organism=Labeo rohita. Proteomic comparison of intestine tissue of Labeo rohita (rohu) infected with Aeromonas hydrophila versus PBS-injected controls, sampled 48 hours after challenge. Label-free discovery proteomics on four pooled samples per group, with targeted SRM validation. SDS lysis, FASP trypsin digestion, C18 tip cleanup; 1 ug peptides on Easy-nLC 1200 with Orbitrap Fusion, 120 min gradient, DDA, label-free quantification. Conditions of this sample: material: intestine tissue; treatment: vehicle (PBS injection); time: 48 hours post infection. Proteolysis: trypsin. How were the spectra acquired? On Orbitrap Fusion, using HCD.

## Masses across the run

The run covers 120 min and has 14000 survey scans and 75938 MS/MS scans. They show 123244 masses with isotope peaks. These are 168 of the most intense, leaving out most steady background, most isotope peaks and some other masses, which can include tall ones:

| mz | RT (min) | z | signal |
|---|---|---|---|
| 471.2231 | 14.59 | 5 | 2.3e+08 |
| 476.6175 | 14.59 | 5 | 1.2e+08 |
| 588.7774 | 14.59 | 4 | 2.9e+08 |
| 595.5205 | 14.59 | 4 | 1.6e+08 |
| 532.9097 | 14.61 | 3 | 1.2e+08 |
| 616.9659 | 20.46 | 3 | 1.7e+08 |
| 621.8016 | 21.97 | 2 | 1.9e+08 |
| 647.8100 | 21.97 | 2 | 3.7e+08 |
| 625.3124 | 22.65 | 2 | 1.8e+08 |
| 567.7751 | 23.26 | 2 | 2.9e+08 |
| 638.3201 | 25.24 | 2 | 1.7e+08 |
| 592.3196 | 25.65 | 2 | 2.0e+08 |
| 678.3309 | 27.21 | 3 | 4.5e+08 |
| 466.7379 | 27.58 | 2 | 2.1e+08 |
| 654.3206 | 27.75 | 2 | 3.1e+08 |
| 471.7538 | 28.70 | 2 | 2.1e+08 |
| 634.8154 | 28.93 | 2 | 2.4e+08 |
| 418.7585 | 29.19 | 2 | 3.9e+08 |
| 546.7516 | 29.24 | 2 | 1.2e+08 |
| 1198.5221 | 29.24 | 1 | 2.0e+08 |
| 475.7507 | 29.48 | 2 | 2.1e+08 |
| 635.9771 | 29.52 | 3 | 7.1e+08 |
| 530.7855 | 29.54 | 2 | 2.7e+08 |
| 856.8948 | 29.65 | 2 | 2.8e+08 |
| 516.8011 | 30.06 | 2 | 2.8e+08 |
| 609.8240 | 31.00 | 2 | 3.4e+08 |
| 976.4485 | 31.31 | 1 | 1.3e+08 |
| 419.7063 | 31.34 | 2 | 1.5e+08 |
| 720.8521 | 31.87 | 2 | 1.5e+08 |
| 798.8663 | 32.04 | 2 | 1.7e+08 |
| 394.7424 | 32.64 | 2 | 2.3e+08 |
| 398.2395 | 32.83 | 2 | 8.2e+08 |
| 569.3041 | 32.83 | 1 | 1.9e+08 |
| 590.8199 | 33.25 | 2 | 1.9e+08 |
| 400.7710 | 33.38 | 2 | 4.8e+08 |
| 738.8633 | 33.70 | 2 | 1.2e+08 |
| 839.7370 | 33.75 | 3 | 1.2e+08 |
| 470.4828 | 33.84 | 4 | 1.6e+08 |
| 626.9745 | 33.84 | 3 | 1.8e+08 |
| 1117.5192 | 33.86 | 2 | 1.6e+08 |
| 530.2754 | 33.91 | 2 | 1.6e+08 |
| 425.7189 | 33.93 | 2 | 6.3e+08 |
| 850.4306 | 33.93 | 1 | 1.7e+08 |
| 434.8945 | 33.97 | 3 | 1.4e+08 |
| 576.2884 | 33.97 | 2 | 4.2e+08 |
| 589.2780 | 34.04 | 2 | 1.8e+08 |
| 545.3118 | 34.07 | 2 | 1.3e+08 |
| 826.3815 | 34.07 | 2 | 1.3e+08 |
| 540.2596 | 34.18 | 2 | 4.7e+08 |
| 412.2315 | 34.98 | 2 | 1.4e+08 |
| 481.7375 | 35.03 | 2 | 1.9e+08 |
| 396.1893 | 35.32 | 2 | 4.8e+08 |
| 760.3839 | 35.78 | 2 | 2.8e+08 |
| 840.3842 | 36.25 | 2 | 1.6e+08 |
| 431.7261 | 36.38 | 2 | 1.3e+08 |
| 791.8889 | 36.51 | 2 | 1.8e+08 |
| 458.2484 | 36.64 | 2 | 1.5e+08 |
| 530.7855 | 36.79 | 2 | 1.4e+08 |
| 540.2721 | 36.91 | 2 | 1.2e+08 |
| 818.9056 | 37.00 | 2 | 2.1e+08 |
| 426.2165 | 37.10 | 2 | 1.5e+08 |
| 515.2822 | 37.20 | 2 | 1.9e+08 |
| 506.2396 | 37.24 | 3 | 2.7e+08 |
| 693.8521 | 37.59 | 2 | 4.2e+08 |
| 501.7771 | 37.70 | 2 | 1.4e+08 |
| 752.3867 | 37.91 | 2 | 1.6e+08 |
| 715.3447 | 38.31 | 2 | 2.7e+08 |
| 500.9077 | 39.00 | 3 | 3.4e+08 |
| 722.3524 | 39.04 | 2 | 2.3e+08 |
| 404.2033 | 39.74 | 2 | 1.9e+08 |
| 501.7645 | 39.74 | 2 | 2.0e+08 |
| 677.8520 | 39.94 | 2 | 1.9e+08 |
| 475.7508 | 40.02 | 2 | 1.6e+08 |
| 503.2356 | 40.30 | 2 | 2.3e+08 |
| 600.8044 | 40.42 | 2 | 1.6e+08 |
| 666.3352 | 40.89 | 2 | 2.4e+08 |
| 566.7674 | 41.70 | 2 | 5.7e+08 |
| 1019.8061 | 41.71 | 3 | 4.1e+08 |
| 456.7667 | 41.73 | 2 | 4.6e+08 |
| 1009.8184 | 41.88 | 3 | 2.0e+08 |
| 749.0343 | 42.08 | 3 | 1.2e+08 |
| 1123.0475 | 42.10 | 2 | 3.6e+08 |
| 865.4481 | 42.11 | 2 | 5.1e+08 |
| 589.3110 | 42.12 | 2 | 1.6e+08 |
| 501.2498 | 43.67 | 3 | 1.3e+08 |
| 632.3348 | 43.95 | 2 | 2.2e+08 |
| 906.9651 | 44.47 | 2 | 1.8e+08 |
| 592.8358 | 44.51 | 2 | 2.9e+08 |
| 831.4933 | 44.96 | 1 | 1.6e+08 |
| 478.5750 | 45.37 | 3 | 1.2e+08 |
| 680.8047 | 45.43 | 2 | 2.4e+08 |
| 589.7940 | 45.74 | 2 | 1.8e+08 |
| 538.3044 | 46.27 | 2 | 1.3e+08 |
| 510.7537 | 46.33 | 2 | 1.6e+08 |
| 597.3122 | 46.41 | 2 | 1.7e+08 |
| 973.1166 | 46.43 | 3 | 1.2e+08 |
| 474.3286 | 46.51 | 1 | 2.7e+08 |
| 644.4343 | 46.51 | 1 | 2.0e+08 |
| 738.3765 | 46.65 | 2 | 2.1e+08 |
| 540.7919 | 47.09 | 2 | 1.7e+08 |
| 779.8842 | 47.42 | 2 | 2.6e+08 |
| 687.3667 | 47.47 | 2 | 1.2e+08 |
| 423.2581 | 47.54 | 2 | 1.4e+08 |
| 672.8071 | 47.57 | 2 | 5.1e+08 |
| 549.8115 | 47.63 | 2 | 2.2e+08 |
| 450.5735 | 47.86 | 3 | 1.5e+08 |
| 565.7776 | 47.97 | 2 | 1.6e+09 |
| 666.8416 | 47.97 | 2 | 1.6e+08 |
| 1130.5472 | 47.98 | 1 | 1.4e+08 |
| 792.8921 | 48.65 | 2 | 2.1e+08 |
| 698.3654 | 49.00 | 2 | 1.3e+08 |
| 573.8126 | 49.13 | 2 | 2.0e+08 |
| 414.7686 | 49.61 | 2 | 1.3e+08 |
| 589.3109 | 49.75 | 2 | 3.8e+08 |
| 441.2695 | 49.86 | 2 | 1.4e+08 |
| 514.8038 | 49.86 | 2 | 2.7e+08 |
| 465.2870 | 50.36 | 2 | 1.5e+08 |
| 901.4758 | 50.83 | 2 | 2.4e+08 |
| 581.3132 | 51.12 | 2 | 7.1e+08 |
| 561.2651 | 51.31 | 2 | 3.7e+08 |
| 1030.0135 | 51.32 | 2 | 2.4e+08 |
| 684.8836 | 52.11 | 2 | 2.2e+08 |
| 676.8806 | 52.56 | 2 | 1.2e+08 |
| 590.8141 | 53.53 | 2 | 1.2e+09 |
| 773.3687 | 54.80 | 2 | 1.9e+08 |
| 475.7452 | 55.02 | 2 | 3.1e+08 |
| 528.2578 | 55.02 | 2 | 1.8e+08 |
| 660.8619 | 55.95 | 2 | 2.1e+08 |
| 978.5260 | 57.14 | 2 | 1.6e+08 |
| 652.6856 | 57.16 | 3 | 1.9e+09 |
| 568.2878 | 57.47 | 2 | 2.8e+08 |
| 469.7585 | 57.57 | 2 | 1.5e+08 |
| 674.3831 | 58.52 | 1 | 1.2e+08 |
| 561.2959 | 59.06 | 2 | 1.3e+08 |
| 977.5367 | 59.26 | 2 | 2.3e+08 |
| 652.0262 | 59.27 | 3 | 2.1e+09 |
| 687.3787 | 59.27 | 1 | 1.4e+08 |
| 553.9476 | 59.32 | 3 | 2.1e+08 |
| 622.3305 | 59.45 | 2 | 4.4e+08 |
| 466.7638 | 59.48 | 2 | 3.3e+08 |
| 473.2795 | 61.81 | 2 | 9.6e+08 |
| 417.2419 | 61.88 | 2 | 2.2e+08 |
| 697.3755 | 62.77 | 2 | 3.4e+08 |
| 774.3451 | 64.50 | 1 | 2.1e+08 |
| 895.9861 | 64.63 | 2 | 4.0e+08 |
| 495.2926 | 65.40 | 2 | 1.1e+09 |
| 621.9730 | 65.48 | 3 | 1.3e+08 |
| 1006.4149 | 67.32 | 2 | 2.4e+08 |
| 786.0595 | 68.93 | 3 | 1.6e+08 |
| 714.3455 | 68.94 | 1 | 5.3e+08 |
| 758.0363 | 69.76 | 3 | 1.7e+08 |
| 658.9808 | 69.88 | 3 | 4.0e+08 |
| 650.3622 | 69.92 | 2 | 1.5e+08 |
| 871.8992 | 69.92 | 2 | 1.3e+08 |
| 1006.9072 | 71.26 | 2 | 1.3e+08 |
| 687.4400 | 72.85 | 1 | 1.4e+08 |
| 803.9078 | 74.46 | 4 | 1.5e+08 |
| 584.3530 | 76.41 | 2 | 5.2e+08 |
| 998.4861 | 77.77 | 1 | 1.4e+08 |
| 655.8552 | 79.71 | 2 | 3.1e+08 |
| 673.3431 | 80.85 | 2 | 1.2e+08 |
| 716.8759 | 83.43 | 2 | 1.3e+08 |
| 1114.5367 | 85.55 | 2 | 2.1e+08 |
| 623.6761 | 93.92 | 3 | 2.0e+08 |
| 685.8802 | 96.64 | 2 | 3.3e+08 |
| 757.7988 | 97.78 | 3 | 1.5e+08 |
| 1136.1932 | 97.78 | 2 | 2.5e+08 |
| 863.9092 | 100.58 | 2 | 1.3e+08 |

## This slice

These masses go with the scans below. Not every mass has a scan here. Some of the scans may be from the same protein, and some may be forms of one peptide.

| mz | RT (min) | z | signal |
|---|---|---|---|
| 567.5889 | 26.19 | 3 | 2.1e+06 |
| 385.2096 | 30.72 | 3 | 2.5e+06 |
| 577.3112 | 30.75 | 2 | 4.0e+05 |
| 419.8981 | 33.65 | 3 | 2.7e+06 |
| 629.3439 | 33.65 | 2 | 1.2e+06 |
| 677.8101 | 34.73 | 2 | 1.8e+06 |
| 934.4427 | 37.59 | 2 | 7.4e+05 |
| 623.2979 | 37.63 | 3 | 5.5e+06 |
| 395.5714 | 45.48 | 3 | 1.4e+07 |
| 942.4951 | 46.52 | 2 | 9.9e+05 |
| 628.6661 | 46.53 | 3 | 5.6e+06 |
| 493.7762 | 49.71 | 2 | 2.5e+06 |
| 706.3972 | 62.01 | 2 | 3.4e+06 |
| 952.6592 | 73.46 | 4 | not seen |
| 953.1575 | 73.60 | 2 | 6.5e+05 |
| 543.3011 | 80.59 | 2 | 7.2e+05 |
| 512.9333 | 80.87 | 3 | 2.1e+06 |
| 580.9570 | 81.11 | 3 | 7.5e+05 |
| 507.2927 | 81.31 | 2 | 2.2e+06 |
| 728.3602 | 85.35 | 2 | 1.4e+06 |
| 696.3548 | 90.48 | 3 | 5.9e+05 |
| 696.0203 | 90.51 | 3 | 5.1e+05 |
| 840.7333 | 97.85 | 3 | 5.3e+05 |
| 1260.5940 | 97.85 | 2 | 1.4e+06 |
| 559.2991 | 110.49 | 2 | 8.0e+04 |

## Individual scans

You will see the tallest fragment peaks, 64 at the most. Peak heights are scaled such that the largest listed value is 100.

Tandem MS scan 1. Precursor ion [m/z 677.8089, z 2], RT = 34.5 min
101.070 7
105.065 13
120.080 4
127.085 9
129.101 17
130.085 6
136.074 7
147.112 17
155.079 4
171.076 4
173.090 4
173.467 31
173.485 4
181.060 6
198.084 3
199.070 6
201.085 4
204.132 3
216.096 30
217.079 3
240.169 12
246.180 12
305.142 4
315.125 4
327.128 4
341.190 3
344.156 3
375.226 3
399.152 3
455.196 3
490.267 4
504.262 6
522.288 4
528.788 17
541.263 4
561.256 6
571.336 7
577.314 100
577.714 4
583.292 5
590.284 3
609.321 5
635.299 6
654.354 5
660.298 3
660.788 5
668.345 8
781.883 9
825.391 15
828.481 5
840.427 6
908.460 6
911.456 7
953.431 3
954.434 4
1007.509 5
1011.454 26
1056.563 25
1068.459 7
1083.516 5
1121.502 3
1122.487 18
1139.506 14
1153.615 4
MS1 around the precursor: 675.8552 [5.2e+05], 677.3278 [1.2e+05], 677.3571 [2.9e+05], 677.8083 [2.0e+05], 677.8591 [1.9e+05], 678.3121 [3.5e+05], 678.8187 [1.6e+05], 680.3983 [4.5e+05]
Ion assignments: 147.112 -> y1; 246.180 -> y2; 522.288 -> y4; 609.321 -> y5; 825.391 -> y7; 954.434 -> y8; 1011.454 -> y9; 1139.506 -> y10; 216.096 -> b2; 344.156 -> b3; 129.101 -> y1-18; 130.085 -> y1-17; 1121.502 -> y10-18; 1122.487 -> y10-17; 561.256 -> y10-18^2; 198.084 -> b2-18; 199.070 -> b2-17; 327.128 -> b3-17; 315.125 -> QGE internal; 101.070 -> imm. Q; 120.080 -> imm. F
Proposed peptide: SQQGESESFEVK, 0.99
Source protein: Heterogeneous nuclear ribonucleoprotein U-like protein 1 (H4Q32_002495, A0ABQ8MP27)

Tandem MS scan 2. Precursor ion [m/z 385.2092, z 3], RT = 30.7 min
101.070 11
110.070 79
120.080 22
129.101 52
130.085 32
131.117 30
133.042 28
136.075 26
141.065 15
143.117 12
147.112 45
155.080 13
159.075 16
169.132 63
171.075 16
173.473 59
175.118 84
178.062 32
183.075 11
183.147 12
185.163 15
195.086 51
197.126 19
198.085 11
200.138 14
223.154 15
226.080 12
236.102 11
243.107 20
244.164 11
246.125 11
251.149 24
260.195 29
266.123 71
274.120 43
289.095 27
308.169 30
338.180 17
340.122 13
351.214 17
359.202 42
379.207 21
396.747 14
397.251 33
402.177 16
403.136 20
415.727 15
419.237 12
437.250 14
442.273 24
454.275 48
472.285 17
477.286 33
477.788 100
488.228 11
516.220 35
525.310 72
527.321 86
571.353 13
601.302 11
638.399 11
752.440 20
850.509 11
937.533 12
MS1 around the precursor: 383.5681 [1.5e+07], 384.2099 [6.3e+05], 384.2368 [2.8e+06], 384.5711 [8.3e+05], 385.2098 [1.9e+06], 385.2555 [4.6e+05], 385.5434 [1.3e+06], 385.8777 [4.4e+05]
Ion assignments: 147.112 -> y1; 260.195 -> y2; 397.251 -> y3; 454.275 -> y4; 525.310 -> y5; 638.399 -> y6; 752.440 -> y7; 274.120 -> b2; 402.177 -> b3; 516.220 -> b4; 129.101 -> y1-18; 130.085 -> y1-17; 437.250 -> y4-17; 246.125 -> a2; 488.228 -> a4; 379.207 -> precursor-18^3; 266.123 -> AGH internal; 308.169 -> GHL internal; 403.136 -> C[+57.0215]QN internal; 101.070 -> imm. Q; 110.070 -> imm. H; 133.042 -> imm. C(cam)
Proposed peptide: LC[+57.0215]QNLAGHLK, 0.99
Source protein: Catalase (ROHU_022542, A0A498N4M9)

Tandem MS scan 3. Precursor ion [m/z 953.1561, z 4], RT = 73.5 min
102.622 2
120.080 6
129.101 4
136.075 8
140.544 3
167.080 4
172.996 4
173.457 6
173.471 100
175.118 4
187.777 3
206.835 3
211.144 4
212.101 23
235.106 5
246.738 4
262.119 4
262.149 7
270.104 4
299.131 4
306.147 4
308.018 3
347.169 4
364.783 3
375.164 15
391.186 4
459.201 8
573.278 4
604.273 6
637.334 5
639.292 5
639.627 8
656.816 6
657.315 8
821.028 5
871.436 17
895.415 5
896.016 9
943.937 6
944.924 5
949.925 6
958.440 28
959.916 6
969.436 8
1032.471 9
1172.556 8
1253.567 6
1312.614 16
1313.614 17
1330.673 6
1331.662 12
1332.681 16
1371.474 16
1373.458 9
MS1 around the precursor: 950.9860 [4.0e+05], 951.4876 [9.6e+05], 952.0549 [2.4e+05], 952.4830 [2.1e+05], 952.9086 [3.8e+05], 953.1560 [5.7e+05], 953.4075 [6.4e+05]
Ion assignments: 175.118 -> y1; 262.149 -> y2; 391.186 -> y3; 637.334 -> y5; 871.436 -> y7; 1312.614 -> y11; 656.816 -> y11^2; 958.440 -> y17^2; 639.292 -> y17^3; 270.104 -> b3; 1371.474 -> b13; 949.925 -> y17-17^2; 299.131 -> PNS internal; 375.164 -> PNY internal; 120.080 -> imm. F; 136.075 -> imm. Y; 639.627 -> y17^3+i; 657.315 -> y11^2+i; 1313.614 -> y11+i
Proposed peptide: DGPMC[+57.0215]MHDNQGGAPNYFPNSFSAPDTQPHFVESR at M+2, 0.75; or DGPMC[+57.0215]MHDNQGGAPN[+0.9840]YFPNSFSAPDTQPHFVESR at M+1, 0.10
Source protein: Catalase (ROHU_022542, A0A498N4M9)

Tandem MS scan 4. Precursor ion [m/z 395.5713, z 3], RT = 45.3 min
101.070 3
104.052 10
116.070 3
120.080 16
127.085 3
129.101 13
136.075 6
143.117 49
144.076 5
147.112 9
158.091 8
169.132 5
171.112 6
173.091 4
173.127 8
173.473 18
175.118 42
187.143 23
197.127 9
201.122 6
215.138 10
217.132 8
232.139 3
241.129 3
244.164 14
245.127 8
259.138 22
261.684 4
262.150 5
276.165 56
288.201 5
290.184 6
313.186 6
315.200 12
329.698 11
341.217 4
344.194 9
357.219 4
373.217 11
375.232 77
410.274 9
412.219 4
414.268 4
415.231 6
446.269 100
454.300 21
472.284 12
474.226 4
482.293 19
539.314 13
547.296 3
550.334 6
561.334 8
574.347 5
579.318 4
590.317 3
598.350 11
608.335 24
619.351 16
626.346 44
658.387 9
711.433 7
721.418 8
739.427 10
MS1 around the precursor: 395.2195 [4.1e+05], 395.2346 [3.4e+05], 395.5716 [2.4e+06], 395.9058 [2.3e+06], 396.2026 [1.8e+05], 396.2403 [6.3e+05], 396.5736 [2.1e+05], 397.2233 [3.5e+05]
Ion assignments: 175.118 -> y1; 375.232 -> y3; 446.269 -> y4; 215.138 -> b2; 626.346 -> b6; 739.427 -> b7; 158.091 -> y1-17; 357.219 -> y3-18; 197.127 -> b2-18; 608.335 -> b6-18; 721.418 -> b7-18; 187.143 -> a2; 598.350 -> a6; 711.433 -> a7; 173.091 -> AT internal; 173.127 -> TV-28 internal; 201.122 -> TV internal; 410.274 -> IKPA internal; 412.219 -> KPAD internal
Proposed peptide: TIKPADIATVR, 0.95
Source protein: Dynein heavy chain axonemal-like protein (ROHU_022101, A0A498MSL5)

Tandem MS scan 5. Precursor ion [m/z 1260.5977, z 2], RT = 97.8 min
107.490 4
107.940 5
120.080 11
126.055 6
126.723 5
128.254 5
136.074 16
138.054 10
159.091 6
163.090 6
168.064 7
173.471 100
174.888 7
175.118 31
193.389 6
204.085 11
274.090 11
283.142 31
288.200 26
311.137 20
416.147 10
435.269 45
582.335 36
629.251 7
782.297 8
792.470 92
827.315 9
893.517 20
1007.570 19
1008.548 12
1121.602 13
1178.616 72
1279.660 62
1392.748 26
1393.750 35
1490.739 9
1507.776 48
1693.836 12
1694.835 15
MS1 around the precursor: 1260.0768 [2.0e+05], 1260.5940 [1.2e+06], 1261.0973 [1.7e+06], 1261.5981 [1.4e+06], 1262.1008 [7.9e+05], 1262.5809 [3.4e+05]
Ion assignments: 175.118 -> y1; 288.200 -> y2; 435.269 -> y3; 582.335 -> y4; 792.470 -> y6; 893.517 -> y7; 1007.570 -> y8; 1121.602 -> y9; 1178.616 -> y10; 1279.660 -> y11; 1392.748 -> y12; 1507.776 -> y13; 311.137 -> b2; 827.315 -> b7; 1490.739 -> y13-17; 283.142 -> a2; 120.080 -> imm. F; 136.074 -> imm. Y; 159.091 -> imm. W; 1393.750 -> y12+i
Proposed peptide: FYTDEGNWDLTGNNTPIFFIR, 0.99
Source protein: Catalase (ROHU_022542, A0A498N4M9)

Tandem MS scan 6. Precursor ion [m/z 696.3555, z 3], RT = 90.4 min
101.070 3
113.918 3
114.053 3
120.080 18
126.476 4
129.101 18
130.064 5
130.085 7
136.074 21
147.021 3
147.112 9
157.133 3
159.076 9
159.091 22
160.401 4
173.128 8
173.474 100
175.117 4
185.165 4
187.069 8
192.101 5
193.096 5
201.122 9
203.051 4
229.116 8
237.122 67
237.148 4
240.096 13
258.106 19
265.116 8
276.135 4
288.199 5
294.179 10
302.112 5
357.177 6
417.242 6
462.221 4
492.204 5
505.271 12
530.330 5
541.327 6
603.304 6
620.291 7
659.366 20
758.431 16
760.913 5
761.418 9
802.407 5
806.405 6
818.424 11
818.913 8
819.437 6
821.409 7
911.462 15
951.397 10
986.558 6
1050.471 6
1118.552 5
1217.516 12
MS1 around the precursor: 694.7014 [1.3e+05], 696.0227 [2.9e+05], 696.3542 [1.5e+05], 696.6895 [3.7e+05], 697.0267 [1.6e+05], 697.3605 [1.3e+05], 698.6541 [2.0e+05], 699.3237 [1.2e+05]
Ion assignments: 147.112 -> y1; 294.179 -> y2; 505.271 -> y4; 541.327 -> y9^2; 760.913 -> y12^2; 818.424 -> y13^2; 911.462 -> y14^2; 265.116 -> b2; 129.101 -> y1-18; 130.085 -> y1-17; 237.122 -> a2; 120.080 -> imm. F; 136.074 -> imm. Y; 159.091 -> imm. W; 761.418 -> y12^2+i
Proposed peptide: TYWDFEYPRPLLPNFK at M+1, 0.90
Source protein: glucuronosyltransferase (ROHU_031919, A0A498LKD9)

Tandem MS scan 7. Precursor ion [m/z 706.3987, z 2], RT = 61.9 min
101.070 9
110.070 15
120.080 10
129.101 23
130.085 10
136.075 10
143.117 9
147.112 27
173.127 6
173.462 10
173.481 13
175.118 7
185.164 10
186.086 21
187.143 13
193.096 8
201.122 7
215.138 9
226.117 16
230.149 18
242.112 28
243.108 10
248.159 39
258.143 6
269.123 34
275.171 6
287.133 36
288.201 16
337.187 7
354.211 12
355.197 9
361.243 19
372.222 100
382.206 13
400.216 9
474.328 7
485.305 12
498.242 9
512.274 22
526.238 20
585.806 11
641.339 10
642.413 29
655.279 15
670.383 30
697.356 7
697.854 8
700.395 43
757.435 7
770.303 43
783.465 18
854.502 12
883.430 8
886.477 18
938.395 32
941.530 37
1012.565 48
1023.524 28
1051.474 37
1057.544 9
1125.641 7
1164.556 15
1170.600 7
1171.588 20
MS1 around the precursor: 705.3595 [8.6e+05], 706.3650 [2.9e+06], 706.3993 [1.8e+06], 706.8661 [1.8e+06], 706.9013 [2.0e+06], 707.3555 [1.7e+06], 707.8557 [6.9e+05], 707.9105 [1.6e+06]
Ion assignments: 147.112 -> y1; 275.171 -> y2; 372.222 -> y3; 485.305 -> y4; 670.383 -> y6; 783.465 -> y7; 854.502 -> y8; 941.530 -> y9; 1012.565 -> y10; 1125.641 -> y11; 186.086 -> b2; 287.133 -> b3; 400.216 -> b4; 129.101 -> y1-18; 130.085 -> y1-17; 258.143 -> y2-17; 354.211 -> y3-18; 355.197 -> y3-17; 269.123 -> b3-18; 382.206 -> b4-18; 101.070 -> imm. Q
Proposed peptide: ANTIASALGQIPQK, 0.99
Source protein: glucuronosyltransferase (ROHU_031919, A0A498LKD9)

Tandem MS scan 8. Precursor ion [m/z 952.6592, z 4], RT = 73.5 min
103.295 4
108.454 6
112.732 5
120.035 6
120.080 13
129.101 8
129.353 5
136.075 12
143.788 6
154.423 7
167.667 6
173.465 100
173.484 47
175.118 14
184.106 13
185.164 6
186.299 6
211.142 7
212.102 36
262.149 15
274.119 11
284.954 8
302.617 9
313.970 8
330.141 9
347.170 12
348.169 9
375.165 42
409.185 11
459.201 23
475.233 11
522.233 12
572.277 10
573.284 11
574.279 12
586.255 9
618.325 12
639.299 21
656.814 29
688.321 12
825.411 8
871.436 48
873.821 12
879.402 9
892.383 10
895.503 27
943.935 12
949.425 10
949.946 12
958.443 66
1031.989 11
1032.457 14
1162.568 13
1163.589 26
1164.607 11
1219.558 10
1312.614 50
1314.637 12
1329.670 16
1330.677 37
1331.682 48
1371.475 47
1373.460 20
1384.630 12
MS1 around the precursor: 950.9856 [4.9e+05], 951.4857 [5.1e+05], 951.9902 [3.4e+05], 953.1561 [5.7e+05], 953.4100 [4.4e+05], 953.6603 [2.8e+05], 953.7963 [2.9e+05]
Ion assignments: 175.118 -> y1; 262.149 -> y2; 871.436 -> y7; 1312.614 -> y11; 656.814 -> y11^2; 958.443 -> y17^2; 639.299 -> y17^3; 688.321 -> y18^3; 1371.475 -> b13; 375.165 -> PNY internal; 522.233 -> PNYF internal; 120.080 -> imm. F; 136.075 -> imm. Y
Proposed peptide: DGPMC[+57.0215]MHDNQGGAPNYFPNSFSAPDTQPHFVESR, 0.60
Source protein: Catalase (ROHU_022542, A0A498N4M9), if the peptide is right

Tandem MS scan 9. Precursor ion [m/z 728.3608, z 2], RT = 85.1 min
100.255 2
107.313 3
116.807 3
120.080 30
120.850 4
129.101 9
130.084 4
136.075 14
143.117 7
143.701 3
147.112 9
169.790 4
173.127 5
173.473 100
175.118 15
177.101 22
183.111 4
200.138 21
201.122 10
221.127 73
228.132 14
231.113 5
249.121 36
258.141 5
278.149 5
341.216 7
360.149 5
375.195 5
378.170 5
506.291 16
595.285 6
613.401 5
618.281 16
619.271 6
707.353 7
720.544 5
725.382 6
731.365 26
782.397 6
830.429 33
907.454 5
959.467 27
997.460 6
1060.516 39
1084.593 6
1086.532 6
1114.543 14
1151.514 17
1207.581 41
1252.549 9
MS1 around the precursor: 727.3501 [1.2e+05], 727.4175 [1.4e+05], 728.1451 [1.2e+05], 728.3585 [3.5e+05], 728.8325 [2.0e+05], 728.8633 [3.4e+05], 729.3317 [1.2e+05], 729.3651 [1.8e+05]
Ion assignments: 175.118 -> y1; 375.195 -> y3; 618.281 -> y5; 731.365 -> y6; 830.429 -> y7; 959.467 -> y8; 1060.516 -> y9; 1207.581 -> y10; 249.121 -> b2; 595.285 -> y10-18^2; 231.113 -> b2-18; 221.127 -> a2; 200.138 -> LN-28 internal; 228.132 -> LN internal; 120.080 -> imm. F
Proposed peptide: TFFTEVLNEAER, 0.99
Source protein: Catalase (ROHU_022542, A0A498N4M9)

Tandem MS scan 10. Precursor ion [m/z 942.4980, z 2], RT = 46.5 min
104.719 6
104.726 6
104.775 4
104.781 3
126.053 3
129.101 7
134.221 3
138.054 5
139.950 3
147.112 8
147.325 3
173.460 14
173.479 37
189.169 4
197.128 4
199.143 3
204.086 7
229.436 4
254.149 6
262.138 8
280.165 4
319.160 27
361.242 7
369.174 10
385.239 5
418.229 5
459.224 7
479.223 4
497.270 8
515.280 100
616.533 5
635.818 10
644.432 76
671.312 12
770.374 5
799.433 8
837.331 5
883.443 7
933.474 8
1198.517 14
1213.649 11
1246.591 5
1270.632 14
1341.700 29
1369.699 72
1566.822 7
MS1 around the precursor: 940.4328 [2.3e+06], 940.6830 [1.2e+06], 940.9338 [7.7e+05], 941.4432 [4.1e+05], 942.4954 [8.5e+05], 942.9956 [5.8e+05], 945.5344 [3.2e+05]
Ion assignments: 147.112 -> y1; 262.138 -> y2; 319.160 -> y3; 418.229 -> y4; 515.280 -> y5; 799.433 -> y9; 459.224 -> b4; 671.312 -> b6; 770.374 -> b7; 1270.632 -> b13; 635.818 -> b13^2; 1369.699 -> b14; 129.101 -> y1-18; 497.270 -> y5-18; 883.443 -> y10-17; 1341.700 -> a14; 933.474 -> precursor-18^2; 197.128 -> VP internal; 254.149 -> GVP internal; 369.174 -> PVGD internal
Proposed peptide: SSQRPDVLTTGAGVPVGDK, 0.99
Source protein: a variant or close relative of Catalase (ROHU_022542, A0A498N4M9)

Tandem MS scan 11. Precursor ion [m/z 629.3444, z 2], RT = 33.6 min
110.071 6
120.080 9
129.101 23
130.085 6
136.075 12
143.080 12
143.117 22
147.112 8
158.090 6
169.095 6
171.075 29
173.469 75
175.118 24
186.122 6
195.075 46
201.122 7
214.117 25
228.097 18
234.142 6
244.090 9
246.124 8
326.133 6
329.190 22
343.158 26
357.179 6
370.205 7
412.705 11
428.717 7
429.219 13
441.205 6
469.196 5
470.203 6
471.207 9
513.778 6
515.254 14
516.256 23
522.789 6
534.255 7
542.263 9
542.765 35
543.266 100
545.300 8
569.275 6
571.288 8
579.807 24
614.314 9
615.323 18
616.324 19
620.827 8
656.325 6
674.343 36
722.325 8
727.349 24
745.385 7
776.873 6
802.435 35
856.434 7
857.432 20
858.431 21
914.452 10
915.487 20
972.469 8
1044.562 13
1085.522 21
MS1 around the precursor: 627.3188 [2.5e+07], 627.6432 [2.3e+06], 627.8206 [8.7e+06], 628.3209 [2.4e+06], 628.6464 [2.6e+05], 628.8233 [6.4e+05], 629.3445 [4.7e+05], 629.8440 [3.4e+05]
Ion assignments: 175.118 -> y1; 545.300 -> y4; 674.343 -> y5; 802.435 -> y6; 1044.562 -> y8; 522.789 -> y8^2; 579.807 -> y9^2; 214.117 -> b2; 343.158 -> b3; 158.090 -> y1-17; 513.778 -> y8-18^2; 571.288 -> y9-17^2; 326.133 -> b3-17; 412.705 -> b7-18^2; 186.122 -> a2; 620.827 -> precursor-17^2
Proposed peptide: VNELKEELQR, 0.99
Source protein: Heterogeneous nuclear ribonucleoprotein U-like protein 1 (H4Q32_002495, A0ABQ8MP27)

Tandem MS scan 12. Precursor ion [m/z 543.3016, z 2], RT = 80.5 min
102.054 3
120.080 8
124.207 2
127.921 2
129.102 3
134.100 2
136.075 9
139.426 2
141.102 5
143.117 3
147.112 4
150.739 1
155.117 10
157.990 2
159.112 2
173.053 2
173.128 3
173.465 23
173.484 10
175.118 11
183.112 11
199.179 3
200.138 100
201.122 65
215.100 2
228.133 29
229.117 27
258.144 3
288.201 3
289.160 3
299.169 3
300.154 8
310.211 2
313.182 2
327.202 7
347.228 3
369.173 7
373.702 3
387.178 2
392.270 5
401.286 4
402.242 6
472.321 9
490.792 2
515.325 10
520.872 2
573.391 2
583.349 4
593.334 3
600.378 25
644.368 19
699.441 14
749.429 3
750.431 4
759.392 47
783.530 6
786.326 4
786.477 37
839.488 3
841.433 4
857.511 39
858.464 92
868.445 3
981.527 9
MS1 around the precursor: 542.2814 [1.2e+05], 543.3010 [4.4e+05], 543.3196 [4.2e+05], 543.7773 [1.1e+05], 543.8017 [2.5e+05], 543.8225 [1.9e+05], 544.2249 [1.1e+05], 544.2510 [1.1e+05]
Ion assignments: 175.118 -> y1; 289.160 -> y2; 402.242 -> y3; 515.325 -> y4; 644.368 -> y5; 759.392 -> y6; 858.464 -> y7; 228.133 -> b2; 327.202 -> b3; 841.433 -> y7-17; 200.138 -> a2; 215.100 -> VD internal; 102.054 -> imm. E
Proposed peptide: NIVDELLNR, 0.99
Source protein: glucuronosyltransferase (ROHU_031919, A0A498LKD9)
Likely also present: DLASVQALLR [z=2] - 229.117 -> b2; 288.201 -> y2; 300.154 -> b3; 401.286 -> y3; 472.321 -> y4; 600.378 -> y5; 699.441 -> y6; 786.477 -> y7; 857.511 -> y8

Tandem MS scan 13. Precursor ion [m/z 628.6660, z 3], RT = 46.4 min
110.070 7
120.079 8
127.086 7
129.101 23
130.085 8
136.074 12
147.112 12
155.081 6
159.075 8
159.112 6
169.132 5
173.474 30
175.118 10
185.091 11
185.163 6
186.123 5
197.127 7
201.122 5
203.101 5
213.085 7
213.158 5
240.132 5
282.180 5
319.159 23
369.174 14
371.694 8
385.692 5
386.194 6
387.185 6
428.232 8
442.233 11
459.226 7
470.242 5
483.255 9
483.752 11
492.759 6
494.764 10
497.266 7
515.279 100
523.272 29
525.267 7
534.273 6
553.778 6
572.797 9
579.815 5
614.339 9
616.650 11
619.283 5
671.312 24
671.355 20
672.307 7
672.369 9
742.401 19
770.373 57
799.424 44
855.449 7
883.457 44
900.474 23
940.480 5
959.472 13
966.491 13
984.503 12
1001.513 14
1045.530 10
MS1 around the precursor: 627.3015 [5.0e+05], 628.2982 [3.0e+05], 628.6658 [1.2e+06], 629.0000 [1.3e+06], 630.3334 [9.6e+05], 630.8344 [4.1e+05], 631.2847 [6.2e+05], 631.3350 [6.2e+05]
The same neutral mass as scan 10, in a different charge state and at about the same time. Recurring here: that scan's b4, b6, b7, y1, y3, y5 and y9.
Ion assignments: 147.112 -> y1; 319.159 -> y3; 515.279 -> y5; 614.339 -> y6; 742.401 -> y8; 799.424 -> y9; 900.474 -> y10; 1001.513 -> y11; 855.449 -> y17^2; 459.226 -> b4; 671.312 -> b6; 770.373 -> b7; 385.692 -> b7^2; 883.457 -> b8; 442.233 -> b8^2; 984.503 -> b9; 492.759 -> b9^2; 129.101 -> y1-18; 130.085 -> y1-17; 497.266 -> y5-18; 966.491 -> b9-18; 483.752 -> b9-18^2; 534.273 -> b10-18^2; 159.075 -> TG internal; 169.132 -> VP-28 internal; 185.091 -> PD-28 internal; 185.163 -> VL-28 internal; 197.127 -> VP internal; 203.101 -> TT internal; 213.085 -> PD internal; 213.158 -> VL internal; 369.174 -> PVGD internal
Proposed peptide: SSQRPDVLTTGAGVPVGDK, 0.99
Source protein: a variant or close relative of Catalase (ROHU_022542, A0A498N4M9)

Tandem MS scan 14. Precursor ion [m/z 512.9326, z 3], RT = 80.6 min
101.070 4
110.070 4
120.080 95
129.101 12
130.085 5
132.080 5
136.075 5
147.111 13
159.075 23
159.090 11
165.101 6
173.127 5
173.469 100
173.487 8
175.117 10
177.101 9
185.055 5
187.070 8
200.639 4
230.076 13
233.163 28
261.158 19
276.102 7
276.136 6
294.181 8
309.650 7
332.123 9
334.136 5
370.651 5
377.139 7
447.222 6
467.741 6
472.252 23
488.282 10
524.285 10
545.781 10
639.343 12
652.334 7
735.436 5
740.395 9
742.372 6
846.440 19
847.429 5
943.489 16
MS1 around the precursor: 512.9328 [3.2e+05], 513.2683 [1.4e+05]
Ion assignments: 147.111 -> y1; 846.440 -> y7; 943.489 -> y8; 472.252 -> y8^2; 545.781 -> y9^2; 187.070 -> b2; 334.136 -> b3; 447.222 -> b4; 129.101 -> y1-18; 130.085 -> y1-17; 742.372 -> y6-17; 159.075 -> a2; 101.070 -> imm. Q; 110.070 -> imm. H; 120.080 -> imm. F
Proposed peptide: DAFLFPSFIHSQK, 0.99
Source protein: Catalase (ROHU_022542, A0A498N4M9)

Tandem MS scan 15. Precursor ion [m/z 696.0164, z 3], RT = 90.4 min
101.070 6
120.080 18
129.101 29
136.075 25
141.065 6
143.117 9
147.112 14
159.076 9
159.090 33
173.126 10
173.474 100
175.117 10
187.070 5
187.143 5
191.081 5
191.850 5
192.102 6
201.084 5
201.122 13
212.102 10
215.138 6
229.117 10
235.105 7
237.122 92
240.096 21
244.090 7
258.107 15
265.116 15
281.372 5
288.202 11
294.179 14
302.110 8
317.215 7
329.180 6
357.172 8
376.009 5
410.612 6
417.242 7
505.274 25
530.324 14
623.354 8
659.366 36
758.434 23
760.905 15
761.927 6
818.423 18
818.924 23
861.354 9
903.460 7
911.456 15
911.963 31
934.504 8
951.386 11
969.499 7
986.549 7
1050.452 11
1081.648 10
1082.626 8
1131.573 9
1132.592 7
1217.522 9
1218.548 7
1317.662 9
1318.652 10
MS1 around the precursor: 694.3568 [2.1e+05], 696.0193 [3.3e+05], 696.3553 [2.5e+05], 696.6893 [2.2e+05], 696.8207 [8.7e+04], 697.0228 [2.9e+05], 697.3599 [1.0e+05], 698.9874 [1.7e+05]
Ion assignments: 147.112 -> y1; 294.179 -> y2; 505.274 -> y4; 1081.648 -> y9; 760.905 -> y12^2; 818.423 -> y13^2; 911.456 -> y14^2; 265.116 -> b2; 129.101 -> y1-18; 237.122 -> a2; 120.080 -> imm. F; 136.075 -> imm. Y; 159.090 -> imm. W; 818.924 -> y13^2+i; 911.963 -> y14^2+i
Proposed peptide: TYWDFEYPRPLLPNFK, 0.90
Source protein: glucuronosyltransferase (ROHU_031919, A0A498LKD9)

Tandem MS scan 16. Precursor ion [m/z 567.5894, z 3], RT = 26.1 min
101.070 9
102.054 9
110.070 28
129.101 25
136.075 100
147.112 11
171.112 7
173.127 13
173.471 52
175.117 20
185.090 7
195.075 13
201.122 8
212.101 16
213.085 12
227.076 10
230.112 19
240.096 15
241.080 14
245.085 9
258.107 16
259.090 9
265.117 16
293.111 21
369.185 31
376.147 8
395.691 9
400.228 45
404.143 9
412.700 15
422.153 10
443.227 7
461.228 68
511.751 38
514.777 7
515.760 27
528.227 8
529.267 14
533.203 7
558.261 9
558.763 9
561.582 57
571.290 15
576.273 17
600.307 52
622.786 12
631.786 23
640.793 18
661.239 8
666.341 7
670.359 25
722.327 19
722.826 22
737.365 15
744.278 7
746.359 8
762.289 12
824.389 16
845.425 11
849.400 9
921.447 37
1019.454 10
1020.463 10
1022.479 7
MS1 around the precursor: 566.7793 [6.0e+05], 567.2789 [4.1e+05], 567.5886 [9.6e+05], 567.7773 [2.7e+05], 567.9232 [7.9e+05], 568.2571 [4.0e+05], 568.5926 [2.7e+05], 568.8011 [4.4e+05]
Ion assignments: 175.117 -> y1; 400.228 -> y3; 529.267 -> y4; 600.307 -> y5; 737.365 -> y6; 369.185 -> y6^2; 824.389 -> y7; 412.700 -> y7^2; 921.447 -> y8; 461.228 -> y8^2; 511.751 -> y9^2; 576.273 -> y10^2; 640.793 -> y11^2; 722.327 -> y12^2; 258.107 -> b2; 631.786 -> y11-18^2; 240.096 -> b2-18; 241.080 -> b2-17; 404.143 -> b3-17; 661.239 -> b5-18; 762.289 -> b6-18; 101.070 -> a1; 230.112 -> a2; 561.582 -> precursor-18^3; 185.090 -> PS internal; 259.090 -> EE internal; 265.117 -> EY-28 internal; 293.111 -> EY internal; 422.153 -> EYE internal; 102.054 -> imm. E; 110.070 -> imm. H; 136.075 -> imm. Y; 722.826 -> y12^2+i
Proposed peptide: QEYEETPSHAEPQR, 0.99
Source protein: Heterogeneous nuclear ribonucleoprotein U-like protein 1 (H4Q32_002495, A0ABQ8MP27)

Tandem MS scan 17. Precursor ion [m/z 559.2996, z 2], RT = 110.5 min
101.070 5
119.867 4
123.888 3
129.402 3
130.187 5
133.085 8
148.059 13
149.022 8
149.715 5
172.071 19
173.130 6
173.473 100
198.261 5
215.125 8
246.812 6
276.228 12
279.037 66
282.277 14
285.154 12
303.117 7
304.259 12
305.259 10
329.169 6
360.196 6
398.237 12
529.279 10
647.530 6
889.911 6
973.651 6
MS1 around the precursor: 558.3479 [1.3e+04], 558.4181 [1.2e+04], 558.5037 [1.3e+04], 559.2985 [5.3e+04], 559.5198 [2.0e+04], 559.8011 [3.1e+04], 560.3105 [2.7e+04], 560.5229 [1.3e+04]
Ion assignments: 148.059 -> y1; 172.071 -> b1; 285.154 -> b2; 398.237 -> b3; 529.279 -> b4; 101.070 -> imm. Q
Proposed peptide: [+43.0058]-QLLMLQSLE, 0.90
Source protein: AP complex subunit sigma (ROHU_009187, A0A498M0T3)

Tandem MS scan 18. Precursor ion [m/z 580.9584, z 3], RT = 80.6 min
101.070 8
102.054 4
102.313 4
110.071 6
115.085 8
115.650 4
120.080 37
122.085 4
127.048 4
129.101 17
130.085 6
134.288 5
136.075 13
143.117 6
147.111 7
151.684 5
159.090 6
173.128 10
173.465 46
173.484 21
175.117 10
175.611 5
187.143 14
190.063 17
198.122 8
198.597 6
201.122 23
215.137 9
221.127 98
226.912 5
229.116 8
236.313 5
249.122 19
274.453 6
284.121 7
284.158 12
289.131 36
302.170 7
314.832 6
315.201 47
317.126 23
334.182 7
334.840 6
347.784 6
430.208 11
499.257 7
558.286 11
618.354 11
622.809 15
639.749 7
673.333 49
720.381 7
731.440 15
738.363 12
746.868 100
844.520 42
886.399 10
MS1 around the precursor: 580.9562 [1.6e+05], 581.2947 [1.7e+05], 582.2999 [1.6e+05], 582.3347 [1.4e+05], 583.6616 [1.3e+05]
Ion assignments: 175.117 -> y1; 558.286 -> y9^2; 622.809 -> y10^2; 673.333 -> y11^2; 746.868 -> y12^2; 249.122 -> b2; 886.399 -> y7-17; 738.363 -> y12-17^2; 221.127 -> a2; 102.054 -> imm. E; 120.080 -> imm. F
Proposed peptide: TFFTEVLNEAERER, 0.90
Source protein: Catalase (ROHU_022542, A0A498N4M9)

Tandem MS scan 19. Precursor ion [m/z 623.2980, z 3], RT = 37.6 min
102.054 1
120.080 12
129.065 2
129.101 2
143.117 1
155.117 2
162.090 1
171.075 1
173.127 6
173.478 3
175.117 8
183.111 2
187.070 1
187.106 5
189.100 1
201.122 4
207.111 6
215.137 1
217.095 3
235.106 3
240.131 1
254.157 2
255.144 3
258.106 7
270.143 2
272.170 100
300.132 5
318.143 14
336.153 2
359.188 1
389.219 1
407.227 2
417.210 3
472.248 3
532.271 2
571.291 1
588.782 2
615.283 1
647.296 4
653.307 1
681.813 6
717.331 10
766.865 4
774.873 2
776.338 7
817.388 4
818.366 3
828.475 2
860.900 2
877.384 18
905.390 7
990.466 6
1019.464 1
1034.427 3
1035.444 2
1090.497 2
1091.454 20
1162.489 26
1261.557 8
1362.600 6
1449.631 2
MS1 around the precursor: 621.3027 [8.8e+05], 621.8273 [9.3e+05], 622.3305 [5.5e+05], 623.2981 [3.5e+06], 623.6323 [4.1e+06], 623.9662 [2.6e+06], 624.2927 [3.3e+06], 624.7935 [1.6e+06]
Ion assignments: 175.117 -> y1; 272.170 -> y2; 588.782 -> y11^2; 653.307 -> y12^2; 1362.600 -> y13; 681.813 -> y13^2; 717.331 -> y14^2; 766.865 -> y15^2; 817.388 -> y16^2; 860.900 -> y17^2; 235.106 -> b2; 336.153 -> b3; 254.157 -> y2-18; 255.144 -> y2-17; 217.095 -> b2-18; 318.143 -> b3-18; 417.210 -> b4-18; 818.366 -> b9-18; 905.390 -> b10-18; 207.111 -> a2; 129.065 -> AG internal; 173.127 -> TV-28 internal; 183.111 -> TV-18 internal; 187.070 -> GE internal; 201.122 -> TV internal; 258.106 -> AGE internal; 359.188 -> STVA internal; 472.248 -> DTVR internal; 102.054 -> imm. E; 120.080 -> imm. F
Proposed peptide: FSTVAGESGSSDTVRDPR, 0.99
Source protein: Catalase (ROHU_022542, A0A498N4M9)

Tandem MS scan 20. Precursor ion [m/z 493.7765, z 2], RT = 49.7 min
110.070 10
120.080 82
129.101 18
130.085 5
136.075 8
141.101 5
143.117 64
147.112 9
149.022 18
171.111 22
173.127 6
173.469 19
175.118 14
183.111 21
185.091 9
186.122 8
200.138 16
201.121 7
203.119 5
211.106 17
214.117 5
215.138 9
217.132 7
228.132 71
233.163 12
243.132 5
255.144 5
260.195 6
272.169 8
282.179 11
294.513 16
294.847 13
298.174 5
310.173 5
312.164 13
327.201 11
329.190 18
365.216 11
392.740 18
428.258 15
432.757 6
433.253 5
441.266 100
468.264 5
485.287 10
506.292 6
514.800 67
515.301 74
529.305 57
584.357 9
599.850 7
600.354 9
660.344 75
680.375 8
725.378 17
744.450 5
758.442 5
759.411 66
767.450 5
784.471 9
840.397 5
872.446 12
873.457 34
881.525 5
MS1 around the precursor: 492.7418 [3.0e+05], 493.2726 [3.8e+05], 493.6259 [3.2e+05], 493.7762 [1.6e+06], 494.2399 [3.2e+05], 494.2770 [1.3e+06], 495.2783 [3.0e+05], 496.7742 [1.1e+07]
Ion assignments: 175.118 -> y1; 272.169 -> y2; 329.190 -> y3; 428.258 -> y4; 529.305 -> y5; 660.344 -> y6; 759.411 -> y7; 873.457 -> y8; 228.132 -> b2; 327.201 -> b3; 255.144 -> y2-17; 312.164 -> y3-17; 211.106 -> b2-17; 310.173 -> b3-17; 200.138 -> a2
Proposed peptide: LNVMTVGPR, 0.99
Source protein: Catalase (ROHU_022542, A0A498N4M9)

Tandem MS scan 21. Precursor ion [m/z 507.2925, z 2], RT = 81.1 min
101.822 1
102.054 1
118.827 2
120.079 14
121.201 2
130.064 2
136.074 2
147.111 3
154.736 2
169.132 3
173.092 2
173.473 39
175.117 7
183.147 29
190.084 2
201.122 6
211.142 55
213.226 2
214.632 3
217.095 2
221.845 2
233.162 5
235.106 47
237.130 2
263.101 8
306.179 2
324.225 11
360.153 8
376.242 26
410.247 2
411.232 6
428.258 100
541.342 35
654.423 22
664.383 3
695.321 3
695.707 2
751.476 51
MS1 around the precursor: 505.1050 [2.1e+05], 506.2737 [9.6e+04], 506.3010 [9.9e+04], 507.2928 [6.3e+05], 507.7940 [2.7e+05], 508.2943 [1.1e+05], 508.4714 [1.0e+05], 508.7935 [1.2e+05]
Ion assignments: 175.117 -> y1; 428.258 -> y4; 214.632 -> y4^2; 541.342 -> y5; 654.423 -> y6; 751.476 -> y7; 376.242 -> y7^2; 263.101 -> b2; 360.153 -> b3; 410.247 -> y4-18; 411.232 -> y4-17; 235.106 -> a2; 183.147 -> PL-28 internal; 211.142 -> PL internal; 324.225 -> PLI internal; 120.079 -> imm. F
Proposed peptide: DFPLIPVGR, 0.99
Source protein: Catalase (ROHU_022542, A0A498N4M9)

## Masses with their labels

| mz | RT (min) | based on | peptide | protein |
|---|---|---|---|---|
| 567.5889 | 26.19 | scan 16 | QEYEETPSHAEPQR | Heterogeneous nuclear ribonucleoprotein U-like protein 1 (A0ABQ8MP27) |
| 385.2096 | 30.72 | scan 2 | LC[+57.0215]QNLAGHLK | Catalase (A0A498N4M9) |
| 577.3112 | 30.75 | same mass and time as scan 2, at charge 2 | LC[+57.0215]QNLAGHLK | Catalase (A0A498N4M9) |
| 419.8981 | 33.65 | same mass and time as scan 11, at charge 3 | VNELKEELQR | Heterogeneous nuclear ribonucleoprotein U-like protein 1 (A0ABQ8MP27) |
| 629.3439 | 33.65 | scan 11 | VNELKEELQR | Heterogeneous nuclear ribonucleoprotein U-like protein 1 (A0ABQ8MP27) |
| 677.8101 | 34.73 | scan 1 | SQQGESESFEVK | Heterogeneous nuclear ribonucleoprotein U-like protein 1 (A0ABQ8MP27) |
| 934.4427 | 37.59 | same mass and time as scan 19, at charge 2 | FSTVAGESGSSDTVRDPR | Catalase (A0A498N4M9) |
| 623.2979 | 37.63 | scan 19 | FSTVAGESGSSDTVRDPR | Catalase (A0A498N4M9) |
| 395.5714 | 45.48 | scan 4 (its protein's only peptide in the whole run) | TIKPADIATVR | Dynein heavy chain axonemal-like protein (A0A498MSL5) (rests on one peptide) |
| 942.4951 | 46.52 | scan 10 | SSQRPDVLTTGAGVPVGDK | a variant or close relative of Catalase (A0A498N4M9) |
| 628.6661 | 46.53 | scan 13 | SSQRPDVLTTGAGVPVGDK | a variant or close relative of Catalase (A0A498N4M9) |
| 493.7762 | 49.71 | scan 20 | LNVMTVGPR | Catalase (A0A498N4M9) |
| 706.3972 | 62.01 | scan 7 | ANTIASALGQIPQK | glucuronosyltransferase (A0A498LKD9) |
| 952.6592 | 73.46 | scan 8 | DGPMC[+57.0215]MHDNQGGAPNYFPNSFSAPDTQPHFVESR (uncertain) | Catalase (A0A498N4M9), if the peptide is right |
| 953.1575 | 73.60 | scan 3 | DGPMC[+57.0215]MHDNQGGAPNYFPNSFSAPDTQPHFVESR at M+2 (uncertain) | Catalase (A0A498N4M9) |
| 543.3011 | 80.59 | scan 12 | NIVDELLNR | glucuronosyltransferase (A0A498LKD9) |
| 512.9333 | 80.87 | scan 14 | DAFLFPSFIHSQK | Catalase (A0A498N4M9) |
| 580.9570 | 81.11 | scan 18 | TFFTEVLNEAERER | Catalase (A0A498N4M9) |
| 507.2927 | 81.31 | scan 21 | DFPLIPVGR | Catalase (A0A498N4M9) |
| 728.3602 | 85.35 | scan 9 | TFFTEVLNEAER | Catalase (A0A498N4M9) |
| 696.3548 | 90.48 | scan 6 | TYWDFEYPRPLLPNFK at M+1 | glucuronosyltransferase (A0A498LKD9) |
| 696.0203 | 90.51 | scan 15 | TYWDFEYPRPLLPNFK | glucuronosyltransferase (A0A498LKD9) |
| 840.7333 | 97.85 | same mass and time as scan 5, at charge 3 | FYTDEGNWDLTGNNTPIFFIR | Catalase (A0A498N4M9) |
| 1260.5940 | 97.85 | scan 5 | FYTDEGNWDLTGNNTPIFFIR | Catalase (A0A498N4M9) |
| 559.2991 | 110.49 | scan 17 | [+43.0058]-QLLMLQSLE | AP complex subunit sigma (A0A498M0T3) |

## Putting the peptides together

- Scans 1, 11 and 16: 3 peptides of Heterogeneous nuclear ribonucleoprotein U-like protein 1 (H4Q32_002495, A0ABQ8MP27). These scans cover residues 11-20, 160-173 and 194-205 of its 825 residues.
- Scans 2, 3, 5, 9, 10, 13, 14, 18, 19, 20 and 21: 10 peptides of Catalase (ROHU_022542, A0A498N4M9) or of its close relatives. Scan 8 may belong here too.
- Scans 6, 7, 12 and 15: 3 peptides of glucuronosyltransferase (ROHU_031919, A0A498LKD9). These scans cover residues 24-32, 552-567 and 613-626 of its 827 residues.